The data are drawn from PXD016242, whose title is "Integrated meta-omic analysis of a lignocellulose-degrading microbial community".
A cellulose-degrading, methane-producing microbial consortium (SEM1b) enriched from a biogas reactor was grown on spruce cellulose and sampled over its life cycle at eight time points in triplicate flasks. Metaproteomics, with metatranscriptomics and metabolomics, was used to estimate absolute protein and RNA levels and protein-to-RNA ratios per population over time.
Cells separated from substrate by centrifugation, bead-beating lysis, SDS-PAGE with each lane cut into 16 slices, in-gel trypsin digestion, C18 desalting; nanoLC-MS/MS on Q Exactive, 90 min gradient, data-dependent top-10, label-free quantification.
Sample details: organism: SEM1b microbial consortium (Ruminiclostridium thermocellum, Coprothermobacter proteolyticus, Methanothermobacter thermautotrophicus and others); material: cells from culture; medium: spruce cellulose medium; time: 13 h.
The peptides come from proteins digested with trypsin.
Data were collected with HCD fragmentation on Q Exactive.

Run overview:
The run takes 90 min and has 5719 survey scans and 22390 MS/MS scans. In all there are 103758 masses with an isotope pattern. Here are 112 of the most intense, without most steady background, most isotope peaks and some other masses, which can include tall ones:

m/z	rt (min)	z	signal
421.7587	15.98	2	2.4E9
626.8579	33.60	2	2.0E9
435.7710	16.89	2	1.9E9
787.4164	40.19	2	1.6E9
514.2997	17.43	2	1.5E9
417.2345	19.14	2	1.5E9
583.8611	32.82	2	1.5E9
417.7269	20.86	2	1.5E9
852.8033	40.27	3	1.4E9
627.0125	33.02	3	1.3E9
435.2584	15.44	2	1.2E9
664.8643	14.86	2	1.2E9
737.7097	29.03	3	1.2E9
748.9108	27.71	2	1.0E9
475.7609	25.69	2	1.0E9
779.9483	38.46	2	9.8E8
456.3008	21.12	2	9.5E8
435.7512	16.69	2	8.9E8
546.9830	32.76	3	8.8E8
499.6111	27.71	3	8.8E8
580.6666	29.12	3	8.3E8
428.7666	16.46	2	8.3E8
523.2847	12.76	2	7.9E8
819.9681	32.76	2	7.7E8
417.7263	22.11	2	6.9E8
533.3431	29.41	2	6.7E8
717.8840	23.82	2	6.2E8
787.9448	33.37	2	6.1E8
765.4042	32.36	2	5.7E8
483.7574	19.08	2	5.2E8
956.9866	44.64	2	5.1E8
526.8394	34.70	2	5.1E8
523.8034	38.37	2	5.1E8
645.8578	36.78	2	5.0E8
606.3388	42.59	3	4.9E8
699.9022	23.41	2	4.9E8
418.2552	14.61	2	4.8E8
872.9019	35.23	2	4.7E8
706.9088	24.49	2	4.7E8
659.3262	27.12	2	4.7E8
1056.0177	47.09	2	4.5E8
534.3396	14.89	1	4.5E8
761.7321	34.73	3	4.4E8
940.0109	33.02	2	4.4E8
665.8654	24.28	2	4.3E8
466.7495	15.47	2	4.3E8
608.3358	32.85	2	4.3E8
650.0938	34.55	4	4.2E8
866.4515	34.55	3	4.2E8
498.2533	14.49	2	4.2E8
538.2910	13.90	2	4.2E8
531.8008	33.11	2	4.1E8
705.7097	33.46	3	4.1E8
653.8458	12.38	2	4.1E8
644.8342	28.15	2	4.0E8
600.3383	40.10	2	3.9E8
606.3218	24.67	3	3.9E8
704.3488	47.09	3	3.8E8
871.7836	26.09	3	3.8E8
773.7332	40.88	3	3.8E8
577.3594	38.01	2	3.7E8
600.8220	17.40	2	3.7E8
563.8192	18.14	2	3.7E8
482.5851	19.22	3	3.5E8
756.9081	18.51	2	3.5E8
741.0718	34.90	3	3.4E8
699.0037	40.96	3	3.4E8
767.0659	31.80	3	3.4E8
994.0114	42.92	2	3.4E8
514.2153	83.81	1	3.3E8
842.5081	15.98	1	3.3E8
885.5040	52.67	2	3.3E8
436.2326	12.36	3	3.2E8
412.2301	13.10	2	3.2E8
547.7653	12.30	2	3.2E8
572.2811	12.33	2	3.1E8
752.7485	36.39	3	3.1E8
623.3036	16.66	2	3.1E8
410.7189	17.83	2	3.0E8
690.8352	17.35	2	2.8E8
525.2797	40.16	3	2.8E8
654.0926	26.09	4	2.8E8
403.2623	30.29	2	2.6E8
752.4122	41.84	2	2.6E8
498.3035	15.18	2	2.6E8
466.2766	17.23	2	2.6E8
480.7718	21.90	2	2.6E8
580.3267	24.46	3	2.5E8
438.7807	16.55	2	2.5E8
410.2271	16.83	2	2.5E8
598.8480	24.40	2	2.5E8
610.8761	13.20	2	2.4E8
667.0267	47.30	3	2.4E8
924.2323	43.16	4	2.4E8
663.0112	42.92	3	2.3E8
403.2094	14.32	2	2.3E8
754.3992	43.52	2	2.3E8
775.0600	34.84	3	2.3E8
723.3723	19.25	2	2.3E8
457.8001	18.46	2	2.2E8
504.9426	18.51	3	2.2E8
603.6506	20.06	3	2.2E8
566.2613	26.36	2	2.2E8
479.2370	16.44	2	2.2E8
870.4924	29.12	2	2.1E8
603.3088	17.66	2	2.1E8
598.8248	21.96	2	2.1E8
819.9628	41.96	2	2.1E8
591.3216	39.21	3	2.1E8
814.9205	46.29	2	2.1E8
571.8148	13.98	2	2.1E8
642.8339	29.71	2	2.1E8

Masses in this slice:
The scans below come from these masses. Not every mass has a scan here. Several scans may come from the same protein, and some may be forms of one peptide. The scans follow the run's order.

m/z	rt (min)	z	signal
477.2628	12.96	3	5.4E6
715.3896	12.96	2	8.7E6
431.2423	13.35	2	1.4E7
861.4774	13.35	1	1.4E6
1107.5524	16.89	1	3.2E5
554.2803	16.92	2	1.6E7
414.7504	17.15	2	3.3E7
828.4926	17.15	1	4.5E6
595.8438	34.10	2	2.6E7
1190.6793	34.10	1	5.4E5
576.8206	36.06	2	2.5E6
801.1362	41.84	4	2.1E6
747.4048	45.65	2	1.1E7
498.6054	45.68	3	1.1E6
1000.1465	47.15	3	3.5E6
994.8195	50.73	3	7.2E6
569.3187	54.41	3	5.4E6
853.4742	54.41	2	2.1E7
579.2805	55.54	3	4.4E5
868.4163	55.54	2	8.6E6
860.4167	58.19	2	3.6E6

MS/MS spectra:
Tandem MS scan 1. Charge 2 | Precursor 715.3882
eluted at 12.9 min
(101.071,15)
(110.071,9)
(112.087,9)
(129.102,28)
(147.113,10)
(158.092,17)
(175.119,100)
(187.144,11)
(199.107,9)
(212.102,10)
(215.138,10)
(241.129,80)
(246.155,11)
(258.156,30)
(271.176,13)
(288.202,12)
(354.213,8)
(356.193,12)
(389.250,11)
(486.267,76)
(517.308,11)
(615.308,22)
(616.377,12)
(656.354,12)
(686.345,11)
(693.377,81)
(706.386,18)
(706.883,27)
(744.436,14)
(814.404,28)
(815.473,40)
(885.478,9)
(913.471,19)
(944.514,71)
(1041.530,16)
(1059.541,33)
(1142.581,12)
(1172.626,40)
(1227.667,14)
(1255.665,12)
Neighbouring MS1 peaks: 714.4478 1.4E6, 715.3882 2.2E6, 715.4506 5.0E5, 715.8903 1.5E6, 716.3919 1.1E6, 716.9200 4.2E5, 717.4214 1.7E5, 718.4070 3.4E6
Fragment assignments:
immonium Q	101.071
immonium R-NH3	112.087
y1-NH3	158.092
y1	175.119
internal TI-CO	187.144
internal TI	215.138
b2-NH3	241.129
b2	258.156
y2-NH3	271.176
y2	288.202
b3-NH3	354.213
internal QVQ	356.193
y3	389.250
b4	486.267
y4	517.308
b5	615.308
y5	616.377
y11-NH3 2+	656.354
b6	686.345
precursor-H2O 2+	706.386
precursor-NH3 2+	706.883
y6	744.436
b7	814.404
y7	815.473
a8	885.478
b8	913.471
y8	944.514
b9	1041.530
y9	1059.541
b10	1142.581
y10	1172.626
a11	1227.667
b11	1255.665
First choice: TRIDEAQVQTIR
How sure: fairly high

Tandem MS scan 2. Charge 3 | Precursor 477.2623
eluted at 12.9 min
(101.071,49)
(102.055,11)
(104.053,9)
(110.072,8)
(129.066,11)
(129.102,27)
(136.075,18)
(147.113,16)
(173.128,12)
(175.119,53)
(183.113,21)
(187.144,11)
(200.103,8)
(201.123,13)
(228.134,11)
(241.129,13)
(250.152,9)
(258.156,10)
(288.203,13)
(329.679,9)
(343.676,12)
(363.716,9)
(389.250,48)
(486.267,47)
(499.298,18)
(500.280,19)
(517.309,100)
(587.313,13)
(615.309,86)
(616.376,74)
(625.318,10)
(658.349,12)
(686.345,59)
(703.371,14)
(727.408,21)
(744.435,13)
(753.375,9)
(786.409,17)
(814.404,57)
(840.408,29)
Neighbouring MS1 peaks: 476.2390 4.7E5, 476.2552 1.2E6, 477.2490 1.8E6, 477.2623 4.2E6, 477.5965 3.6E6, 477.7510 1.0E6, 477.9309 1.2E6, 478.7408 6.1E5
The same neutral mass as scan 1, in a different charge state and at about the same time. Recurring here: scan 1's b6, b7, y1, y2, y3, y4, y5 and y6.
Fragment assignments:
immonium Q	101.071
immonium E	102.055
y1	175.119
internal AQ	200.103
internal QV	228.134
b2-NH3	241.129
y4-H2O 2+	250.152
b2	258.156
y2	288.203
b6 2+	343.676
y6-H2O 2+	363.716
y3	389.250
b4	486.267
y4-H2O	499.298
y4-NH3	500.280
y4	517.309
a5	587.313
b5	615.309
y5	616.376
a6	658.349
b6	686.345
y6-NH3	727.408
y6	744.435
a7	786.409
b7	814.404
First choice: TRIDEAQVQTIR
How sure: high

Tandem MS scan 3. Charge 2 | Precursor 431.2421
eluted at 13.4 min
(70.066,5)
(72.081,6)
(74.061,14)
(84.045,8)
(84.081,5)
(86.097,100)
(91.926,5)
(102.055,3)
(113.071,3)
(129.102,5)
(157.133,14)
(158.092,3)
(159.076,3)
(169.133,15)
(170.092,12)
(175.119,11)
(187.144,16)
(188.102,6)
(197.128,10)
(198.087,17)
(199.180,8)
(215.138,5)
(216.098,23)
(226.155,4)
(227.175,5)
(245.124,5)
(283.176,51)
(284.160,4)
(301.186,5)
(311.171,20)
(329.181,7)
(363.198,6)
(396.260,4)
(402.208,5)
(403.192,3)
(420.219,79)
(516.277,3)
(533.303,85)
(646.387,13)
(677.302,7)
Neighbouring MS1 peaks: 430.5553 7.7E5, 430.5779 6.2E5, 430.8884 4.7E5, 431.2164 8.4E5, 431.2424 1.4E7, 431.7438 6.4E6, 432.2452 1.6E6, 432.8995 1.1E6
Fragment assignments:
immonium T	74.061
immonium L/I	86.097
y1-NH3	158.092
internal GT	159.076
y1	175.119
internal TI-CO	187.144
a3	188.102
internal TI-H2O	197.128
b3-H2O	198.087
internal IL-CO	199.180
internal TI	215.138
b3	216.098
internal IL	227.175
y2-NH3	245.124
a4	301.186
b4-H2O	311.171
b4	329.181
y3	363.198
y4-H2O	402.208
y4-NH3	403.192
y4	420.219
y5-NH3	516.277
y5	533.303
y6	646.387
First choice: GGTILGTSR
How sure: high

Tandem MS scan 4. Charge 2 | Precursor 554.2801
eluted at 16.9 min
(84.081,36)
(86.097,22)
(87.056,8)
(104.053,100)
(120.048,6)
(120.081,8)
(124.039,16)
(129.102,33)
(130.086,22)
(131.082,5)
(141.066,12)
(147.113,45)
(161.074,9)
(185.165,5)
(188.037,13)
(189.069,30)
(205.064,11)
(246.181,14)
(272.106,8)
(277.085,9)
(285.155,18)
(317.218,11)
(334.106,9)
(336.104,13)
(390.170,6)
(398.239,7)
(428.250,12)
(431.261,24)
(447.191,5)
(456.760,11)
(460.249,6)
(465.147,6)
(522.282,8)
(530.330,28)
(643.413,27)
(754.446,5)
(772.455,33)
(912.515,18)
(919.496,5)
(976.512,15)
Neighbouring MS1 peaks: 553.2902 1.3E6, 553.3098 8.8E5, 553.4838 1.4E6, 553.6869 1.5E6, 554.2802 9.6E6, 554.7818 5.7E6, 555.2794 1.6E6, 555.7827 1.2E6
Fragment assignments:
immonium K-NH3	84.081
immonium L/I	86.097
immonium N	87.056
immonium M	104.053
y1-H2O	129.102
y1-NH3	130.086
y1	147.113
a2	161.074
b2	189.069
internal GM(+15.99)	205.064
y2	246.181
b3-CH4SO	272.106
internal M(+15.99)E	277.085
internal VNA	285.155
y3	317.218
internal GM(+15.99)E	334.106
b3	336.104
internal M(+15.99)EL	390.170
internal LVNA	398.239
y8-CH4SO 2+	428.250
y4	431.261
internal GM(+15.99)EL	447.191
y8 2+	460.249
b4	465.147
precursor-CH4SO 2+	522.282
y5	530.330
y6	643.413
y7-H2O	754.446
y7	772.455
y9-CH4SO	912.515
y8	919.496
y9	976.512
First choice: MGM(+15.99)ELVNAVK
How sure: high

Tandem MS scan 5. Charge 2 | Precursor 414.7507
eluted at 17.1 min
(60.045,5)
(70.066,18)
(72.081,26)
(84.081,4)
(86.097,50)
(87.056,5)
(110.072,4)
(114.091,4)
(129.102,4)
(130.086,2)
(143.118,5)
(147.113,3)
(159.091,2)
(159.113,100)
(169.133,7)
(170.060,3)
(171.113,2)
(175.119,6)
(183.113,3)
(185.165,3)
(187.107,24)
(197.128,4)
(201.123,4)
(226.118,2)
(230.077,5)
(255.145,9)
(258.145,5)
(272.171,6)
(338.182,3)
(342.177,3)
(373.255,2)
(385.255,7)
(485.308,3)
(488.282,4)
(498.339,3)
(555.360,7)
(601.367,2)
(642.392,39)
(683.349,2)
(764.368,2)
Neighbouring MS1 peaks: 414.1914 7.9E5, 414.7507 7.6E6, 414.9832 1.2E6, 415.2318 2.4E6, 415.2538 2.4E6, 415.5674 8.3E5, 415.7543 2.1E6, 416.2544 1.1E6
Fragment assignments:
a1	60.045
immonium P	70.066
immonium V	72.081
immonium L/I	86.097
internal GI-CO	143.118
a2	159.113
internal GI	171.113
y1	175.119
b2	187.107
y2-NH3	255.145
internal SGI	258.145
y2	272.171
y3	385.255
y4	498.339
y5	555.360
y6	642.392
First choice: SVSGILPR
How sure: high

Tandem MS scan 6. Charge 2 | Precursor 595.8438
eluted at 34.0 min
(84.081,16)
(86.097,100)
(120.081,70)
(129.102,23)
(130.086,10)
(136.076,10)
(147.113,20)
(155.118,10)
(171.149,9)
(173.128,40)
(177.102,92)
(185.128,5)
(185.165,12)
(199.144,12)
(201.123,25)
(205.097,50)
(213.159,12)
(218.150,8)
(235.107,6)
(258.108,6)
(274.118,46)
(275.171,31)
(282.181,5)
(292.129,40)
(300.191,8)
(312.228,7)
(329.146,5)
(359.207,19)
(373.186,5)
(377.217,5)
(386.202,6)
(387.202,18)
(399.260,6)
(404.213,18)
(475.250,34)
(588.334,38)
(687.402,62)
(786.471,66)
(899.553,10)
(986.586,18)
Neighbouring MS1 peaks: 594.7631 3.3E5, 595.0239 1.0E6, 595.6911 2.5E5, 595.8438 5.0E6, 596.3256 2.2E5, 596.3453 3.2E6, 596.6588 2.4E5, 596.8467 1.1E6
Fragment assignments:
immonium K-NH3	84.081
immonium L/I	86.097
immonium F	120.081
y1-H2O	129.102
y1-NH3	130.086
y1	147.113
internal VV-CO	171.149
a2	177.102
internal IA	185.128
internal IV-CO	185.165
internal VV	199.144
y2-NH3	201.123
b2	205.097
internal IV	213.159
y2	218.150
internal FS	235.107
internal AEG	258.108
b3-H2O	274.118
y3	275.171
internal SIV-H2O	282.181
b3	292.129
internal SIV	300.191
internal IVV	312.228
internal AEGA	329.146
y4-H2O	386.202
b4-H2O	387.202
internal SIVV	399.260
y4	404.213
y5	475.250
y6	588.334
y7	687.402
y8	786.471
y9	899.553
y10	986.586
First choice: GFSIVVIAEGAK
How sure: high

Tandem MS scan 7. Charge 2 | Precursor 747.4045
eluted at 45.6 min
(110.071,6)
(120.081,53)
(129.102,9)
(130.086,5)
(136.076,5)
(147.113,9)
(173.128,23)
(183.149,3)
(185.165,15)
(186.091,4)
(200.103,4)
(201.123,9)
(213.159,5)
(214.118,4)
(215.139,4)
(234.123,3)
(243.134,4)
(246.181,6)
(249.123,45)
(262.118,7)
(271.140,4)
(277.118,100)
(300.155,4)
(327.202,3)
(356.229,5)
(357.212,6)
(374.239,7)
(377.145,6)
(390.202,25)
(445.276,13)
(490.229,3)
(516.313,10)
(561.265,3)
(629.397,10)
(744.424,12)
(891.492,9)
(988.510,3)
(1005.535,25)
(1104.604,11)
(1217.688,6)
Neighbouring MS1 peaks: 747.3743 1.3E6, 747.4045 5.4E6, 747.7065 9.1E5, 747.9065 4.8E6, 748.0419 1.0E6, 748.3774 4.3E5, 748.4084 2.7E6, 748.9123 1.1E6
Fragment assignments:
immonium F	120.081
y1-H2O	129.102
y1-NH3	130.086
y1	147.113
internal LV-CO	185.165
internal AQ	200.103
internal LV	213.159
internal VN	214.118
internal EL-CO	215.139
internal NF-CO	234.123
internal EL	243.134
y2	246.181
a2	249.123
internal NF	262.118
internal AAQ	271.140
b2	277.118
internal DLA	300.155
internal LVN	327.202
y3-H2O	356.229
y3-NH3	357.212
y3	374.239
internal NFD	377.145
b3	390.202
y4	445.276
internal NFDL	490.229
y5	516.313
y6	629.397
y7	744.424
y8	891.492
y9-NH3	988.510
y9	1005.535
y10	1104.604
y11	1217.688
First choice: FELVNFDLAAQVK
How sure: high

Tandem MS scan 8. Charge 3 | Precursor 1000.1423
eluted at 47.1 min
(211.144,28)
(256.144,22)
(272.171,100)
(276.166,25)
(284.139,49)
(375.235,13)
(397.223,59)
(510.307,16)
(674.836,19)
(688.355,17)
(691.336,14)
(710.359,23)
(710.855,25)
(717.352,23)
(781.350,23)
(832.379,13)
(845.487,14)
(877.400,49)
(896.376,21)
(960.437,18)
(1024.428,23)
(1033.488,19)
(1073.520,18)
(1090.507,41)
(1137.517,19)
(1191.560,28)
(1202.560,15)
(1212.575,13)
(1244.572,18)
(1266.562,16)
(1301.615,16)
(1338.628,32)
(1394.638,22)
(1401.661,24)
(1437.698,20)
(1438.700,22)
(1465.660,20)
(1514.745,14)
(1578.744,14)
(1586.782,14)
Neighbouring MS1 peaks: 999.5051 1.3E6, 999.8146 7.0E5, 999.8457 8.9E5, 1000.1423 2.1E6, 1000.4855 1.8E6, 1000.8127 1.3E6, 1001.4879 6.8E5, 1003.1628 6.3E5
Fragment assignments:
b2	211.144
y2	276.166
b3	397.223
b4	510.307
b13 2+	674.836
b14 2+	710.359
b14 2+ isotope	710.855
y7-CH4SO	717.352
y7	781.350
y8-CH4SO	832.379
y8	896.376
y9-CH4SO	960.437
y9	1024.428
y10-CH4SO	1073.520
y10	1137.517
y11-CH4SO	1202.560
y24-CH4SO 2+	1212.575
y24 2+	1244.572
y11	1266.562
y13-CH4SO	1401.661
y13	1465.660
y14-CH4SO	1514.745
y14	1578.744
b16-NH3	1586.782
First choice: LPWLSNTEGGVGHALAQEIQDATGM(+15.99)ETR as its M+1 isotope
How sure: medium
Lower-ranked matches: LPWLSN(+0.98)TEGGVGHALAQEIQDATGM(+15.99)ETR [very low]

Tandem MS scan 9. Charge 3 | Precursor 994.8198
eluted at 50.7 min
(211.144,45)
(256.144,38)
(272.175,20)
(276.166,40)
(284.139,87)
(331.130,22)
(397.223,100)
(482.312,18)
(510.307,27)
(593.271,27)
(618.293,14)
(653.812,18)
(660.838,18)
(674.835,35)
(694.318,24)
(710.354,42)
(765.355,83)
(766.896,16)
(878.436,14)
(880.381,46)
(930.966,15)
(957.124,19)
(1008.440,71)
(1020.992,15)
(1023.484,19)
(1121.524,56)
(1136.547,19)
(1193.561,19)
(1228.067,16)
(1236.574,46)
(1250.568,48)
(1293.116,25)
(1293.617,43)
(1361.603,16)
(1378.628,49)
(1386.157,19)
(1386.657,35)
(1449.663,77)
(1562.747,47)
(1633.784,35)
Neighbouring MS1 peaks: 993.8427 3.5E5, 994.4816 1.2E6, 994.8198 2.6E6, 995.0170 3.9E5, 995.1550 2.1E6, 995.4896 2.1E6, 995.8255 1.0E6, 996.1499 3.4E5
Fragment assignments:
b2	211.144
internal PW-CO	256.144
y2	276.166
internal PW	284.139
b3	397.223
a4	482.312
b4	510.307
y5	593.271
b13 2+	674.835
y6	694.318
b14 2+	710.354
y7	765.355
b15 2+	766.896
y8	880.381
b18 2+	930.966
y9	1008.440
y20 2+	1020.992
y10	1121.524
y24-NH3 2+	1228.067
y24 2+	1236.574
y11	1250.568
y25 2+	1293.116
y25 2+ isotope	1293.617
y12-NH3	1361.603
y12	1378.628
y26 2+	1386.157
y26 2+ isotope	1386.657
y13	1449.663
y14	1562.747
y15	1633.784
First choice: LPWLSNTEGGVGHALAQEIQDATGMETR as its M+1 isotope
How sure: high

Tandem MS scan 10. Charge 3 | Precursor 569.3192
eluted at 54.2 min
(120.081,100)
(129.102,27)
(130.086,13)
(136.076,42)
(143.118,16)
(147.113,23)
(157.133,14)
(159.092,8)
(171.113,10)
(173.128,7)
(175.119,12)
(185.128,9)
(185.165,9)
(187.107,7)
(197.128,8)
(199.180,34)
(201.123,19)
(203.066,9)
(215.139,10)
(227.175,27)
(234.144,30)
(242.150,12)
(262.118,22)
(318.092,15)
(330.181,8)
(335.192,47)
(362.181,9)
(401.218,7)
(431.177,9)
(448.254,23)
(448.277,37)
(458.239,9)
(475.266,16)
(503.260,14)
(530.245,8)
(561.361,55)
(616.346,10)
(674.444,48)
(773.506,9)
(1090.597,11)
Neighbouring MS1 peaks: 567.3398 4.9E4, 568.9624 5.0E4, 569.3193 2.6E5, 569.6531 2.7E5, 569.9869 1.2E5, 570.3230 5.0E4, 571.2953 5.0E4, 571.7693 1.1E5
Fragment assignments:
immonium F	120.081
y1-H2O	129.102
y1-NH3	130.086
internal GL-CO	143.118
y1	147.113
y3-H2O 2+	159.092
internal GL	171.113
internal LS-CO	173.128
internal LT-H2O	197.128
internal LL-CO	199.180
internal LS	201.123
internal SD	203.066
internal LT	215.139
internal LL	227.175
y2	234.144
internal AGL	242.150
b3	262.118
internal SDD	318.092
y3	335.192
internal LSDD	431.177
y4	448.277
a6	475.266
b6	503.260
y5	561.361
b7	616.346
y6	674.444
y7	773.506
y10	1090.597
First choice: GGFAGLLSDDVIILTSK
How sure: high

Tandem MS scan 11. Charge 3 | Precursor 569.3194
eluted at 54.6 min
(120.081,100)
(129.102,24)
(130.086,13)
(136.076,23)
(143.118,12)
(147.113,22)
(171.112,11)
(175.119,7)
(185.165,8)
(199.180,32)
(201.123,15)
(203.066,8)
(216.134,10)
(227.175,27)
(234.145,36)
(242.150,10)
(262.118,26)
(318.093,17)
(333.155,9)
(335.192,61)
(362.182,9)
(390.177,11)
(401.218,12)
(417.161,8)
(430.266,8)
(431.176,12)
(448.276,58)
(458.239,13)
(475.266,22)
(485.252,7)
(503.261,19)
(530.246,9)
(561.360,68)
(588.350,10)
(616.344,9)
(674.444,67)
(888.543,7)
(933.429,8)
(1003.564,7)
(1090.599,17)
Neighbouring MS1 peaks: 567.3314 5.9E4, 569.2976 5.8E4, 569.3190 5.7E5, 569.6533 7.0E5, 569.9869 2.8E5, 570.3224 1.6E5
Same precursor as scan 10 and at about the same time. The peaks in common include that scan's b7, y1, y2, y3, y4, y5, y6 and y10.
Fragment assignments:
immonium F	120.081
y1-H2O	129.102
y1-NH3	130.086
internal GL-CO	143.118
y1	147.113
internal GL	171.112
internal LL-CO	199.180
internal LS	201.123
internal SD	203.066
y2-H2O	216.134
internal LL	227.175
y2	234.145
internal AGL	242.150
b3	262.118
internal SDD	318.093
b4	333.155
y3	335.192
a5	362.182
b5	390.177
internal SDDV	417.161
y4-H2O	430.266
internal LSDD	431.176
y4	448.276
a6	475.266
b6-H2O	485.252
b6	503.261
y5	561.360
a7	588.350
b7	616.344
y6	674.444
y8	888.543
b10	933.429
y9	1003.564
y10	1090.599
First choice: GGFAGLLSDDVIILTSK
How sure: high

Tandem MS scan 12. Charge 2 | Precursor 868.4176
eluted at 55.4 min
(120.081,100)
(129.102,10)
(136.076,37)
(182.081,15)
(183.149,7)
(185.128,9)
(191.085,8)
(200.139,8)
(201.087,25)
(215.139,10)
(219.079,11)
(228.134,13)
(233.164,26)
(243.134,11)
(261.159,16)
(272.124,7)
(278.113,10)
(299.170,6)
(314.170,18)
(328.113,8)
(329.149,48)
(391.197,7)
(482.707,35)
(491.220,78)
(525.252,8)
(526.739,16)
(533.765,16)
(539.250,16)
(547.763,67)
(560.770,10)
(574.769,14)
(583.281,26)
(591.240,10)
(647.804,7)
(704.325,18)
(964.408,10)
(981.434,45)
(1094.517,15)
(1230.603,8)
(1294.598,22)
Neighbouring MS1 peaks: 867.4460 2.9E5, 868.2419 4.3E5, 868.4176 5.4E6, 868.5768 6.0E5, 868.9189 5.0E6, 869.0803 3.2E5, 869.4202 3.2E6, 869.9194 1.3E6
Fragment assignments:
immonium F	120.081
immonium Y	136.076
y1	182.081
internal LA	185.128
a2	191.085
internal NL-CO	200.139
internal AE	201.087
internal EL-CO	215.139
b2	219.079
internal NL	228.134
internal LF-CO	233.164
internal EL	243.134
internal LF	261.159
internal YN	278.113
internal NLA	299.170
internal LAE	314.170
y2	329.149
internal LYN	391.197
b8-NH3 2+	482.707
b8 2+	491.220
b9-NH3 2+	539.250
b9 2+	547.763
b10-NH3 2+	574.769
b10 2+	583.281
b5	591.240
b11 2+	647.804
b6	704.325
b8-NH3	964.408
b8	981.434
b9	1094.517
b11-CH4SO	1230.603
b11	1294.598
First choice: M(+15.99)ADKELYNLAELFY
How sure: high

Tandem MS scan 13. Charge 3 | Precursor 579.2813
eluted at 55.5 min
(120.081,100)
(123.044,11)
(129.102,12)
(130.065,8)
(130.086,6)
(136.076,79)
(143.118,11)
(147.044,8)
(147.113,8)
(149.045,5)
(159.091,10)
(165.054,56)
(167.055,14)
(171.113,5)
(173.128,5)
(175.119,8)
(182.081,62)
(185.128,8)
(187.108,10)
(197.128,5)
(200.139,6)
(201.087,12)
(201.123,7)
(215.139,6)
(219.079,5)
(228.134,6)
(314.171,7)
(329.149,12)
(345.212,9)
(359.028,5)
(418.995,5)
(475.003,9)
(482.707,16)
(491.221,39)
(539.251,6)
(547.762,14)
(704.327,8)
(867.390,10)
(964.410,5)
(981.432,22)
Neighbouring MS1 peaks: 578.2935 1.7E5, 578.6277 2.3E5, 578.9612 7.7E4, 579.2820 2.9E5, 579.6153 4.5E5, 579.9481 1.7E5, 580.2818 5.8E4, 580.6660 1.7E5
The same neutral mass as scan 12, in a different charge state and at about the same time. The peaks in common include that scan's b2, b6, b8, b8 2+, b9 2+, y1 and y2.
Fragment assignments:
immonium F	120.081
immonium Y	136.076
y1	182.081
internal LA	185.128
internal NL-CO	200.139
internal AE	201.087
b2	219.079
internal NL	228.134
internal LAE	314.171
y2	329.149
b8-NH3 2+	482.707
b8 2+	491.221
b9-NH3 2+	539.251
b9 2+	547.762
b6	704.327
b7	867.390
b8-NH3	964.410
b8	981.432
First choice: M(+15.99)ADKELYNLAELFY
How sure: high

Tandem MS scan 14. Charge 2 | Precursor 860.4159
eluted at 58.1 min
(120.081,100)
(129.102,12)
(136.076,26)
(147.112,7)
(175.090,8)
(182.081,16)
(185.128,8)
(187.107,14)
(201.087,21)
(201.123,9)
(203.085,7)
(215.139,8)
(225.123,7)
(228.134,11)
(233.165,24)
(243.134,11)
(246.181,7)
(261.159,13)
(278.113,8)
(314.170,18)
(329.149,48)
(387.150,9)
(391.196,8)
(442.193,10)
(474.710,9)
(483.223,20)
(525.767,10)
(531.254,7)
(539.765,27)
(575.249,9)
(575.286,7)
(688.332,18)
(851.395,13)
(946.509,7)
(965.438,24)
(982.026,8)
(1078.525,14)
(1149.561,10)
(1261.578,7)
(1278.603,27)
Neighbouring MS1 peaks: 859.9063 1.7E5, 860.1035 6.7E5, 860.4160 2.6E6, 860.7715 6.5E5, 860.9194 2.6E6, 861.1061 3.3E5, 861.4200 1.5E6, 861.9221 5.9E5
Relative to scan 12, this peptide measures about 16.00 Da lighter. Shared peaks include scan 12's y1 and y2. Shifted by that mass, divided by the ion's charge: that scan's b5 to 575.249, b6 to 688.332, b8 to 965.438, b8 2+ to 483.223, b9 to 1078.525.
Fragment assignments:
immonium F	120.081
immonium Y	136.076
a2	175.090
y1	182.081
internal LA	185.128
internal AE	201.087
b2	203.085
internal EL-CO	215.139
internal EL-H2O	225.123
internal NL	228.134
internal LF-CO	233.165
internal EL	243.134
internal LF	261.159
internal YN	278.113
internal LAE	314.170
y2	329.149
internal LYN	391.196
b8-NH3 2+	474.710
b8 2+	483.223
b9-NH3 2+	531.254
b9 2+	539.765
b5	575.249
b10 2+	575.286
b6	688.332
b7	851.395
b8	965.438
b9	1078.525
b10	1149.561
b11-NH3	1261.578
b11	1278.603
First choice: MADKELYNLAELFY
How sure: high

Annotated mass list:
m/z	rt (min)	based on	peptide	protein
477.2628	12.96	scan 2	TRIDEAQVQTIR	6-phosphofructokinase (B5Y8B9)
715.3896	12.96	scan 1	TRIDEAQVQTIR	6-phosphofructokinase (B5Y8B9)
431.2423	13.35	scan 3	GGTILGTSR	6-phosphofructokinase (B5Y8B9)
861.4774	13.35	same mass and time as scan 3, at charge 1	GGTILGTSR	6-phosphofructokinase (B5Y8B9)
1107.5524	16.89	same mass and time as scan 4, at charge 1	MGM(+15.99)ELVNAVK	6-phosphofructokinase (B5Y8B9)
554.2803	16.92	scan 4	MGM(+15.99)ELVNAVK	6-phosphofructokinase (B5Y8B9)
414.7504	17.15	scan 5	SVSGILPR	6-phosphofructokinase (B5Y8B9)
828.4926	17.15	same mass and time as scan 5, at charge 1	SVSGILPR	6-phosphofructokinase (B5Y8B9)
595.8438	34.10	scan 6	GFSIVVIAEGAK	6-phosphofructokinase (B5Y8B9)
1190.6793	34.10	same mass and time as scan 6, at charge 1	GFSIVVIAEGAK	6-phosphofructokinase (B5Y8B9)
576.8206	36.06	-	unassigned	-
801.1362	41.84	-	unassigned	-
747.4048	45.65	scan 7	FELVNFDLAAQVK	6-phosphofructokinase (B5Y8B9)
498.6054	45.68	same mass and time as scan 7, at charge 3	FELVNFDLAAQVK	6-phosphofructokinase (B5Y8B9)
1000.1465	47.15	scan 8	LPWLSNTEGGVGHALAQEIQDATGM(+15.99)ETR as its M+1 isotope (uncertain)	6-phosphofructokinase (B5Y8B9)
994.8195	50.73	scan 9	LPWLSNTEGGVGHALAQEIQDATGMETR as its M+1 isotope	6-phosphofructokinase (B5Y8B9)
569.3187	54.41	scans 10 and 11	GGFAGLLSDDVIILTSK	6-phosphofructokinase (B5Y8B9)
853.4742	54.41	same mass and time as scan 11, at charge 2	GGFAGLLSDDVIILTSK	6-phosphofructokinase (B5Y8B9)
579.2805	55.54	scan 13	M(+15.99)ADKELYNLAELFY	6-phosphofructokinase (B5Y8B9)
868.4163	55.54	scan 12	M(+15.99)ADKELYNLAELFY	6-phosphofructokinase (B5Y8B9)
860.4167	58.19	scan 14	MADKELYNLAELFY	6-phosphofructokinase (B5Y8B9)

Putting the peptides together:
- Scans 1, 2, 3, 4, 5, 6, 7, 8, 9, 10, 11, 12, 13 and 14: 9 peptides of 6-phosphofructokinase (COPRO5265_0668, B5Y8B9, Coprothermobacter proteolyticus). These scans cover residues 39-84, 212-251, 275-284 and 299-325 of its 325 residues.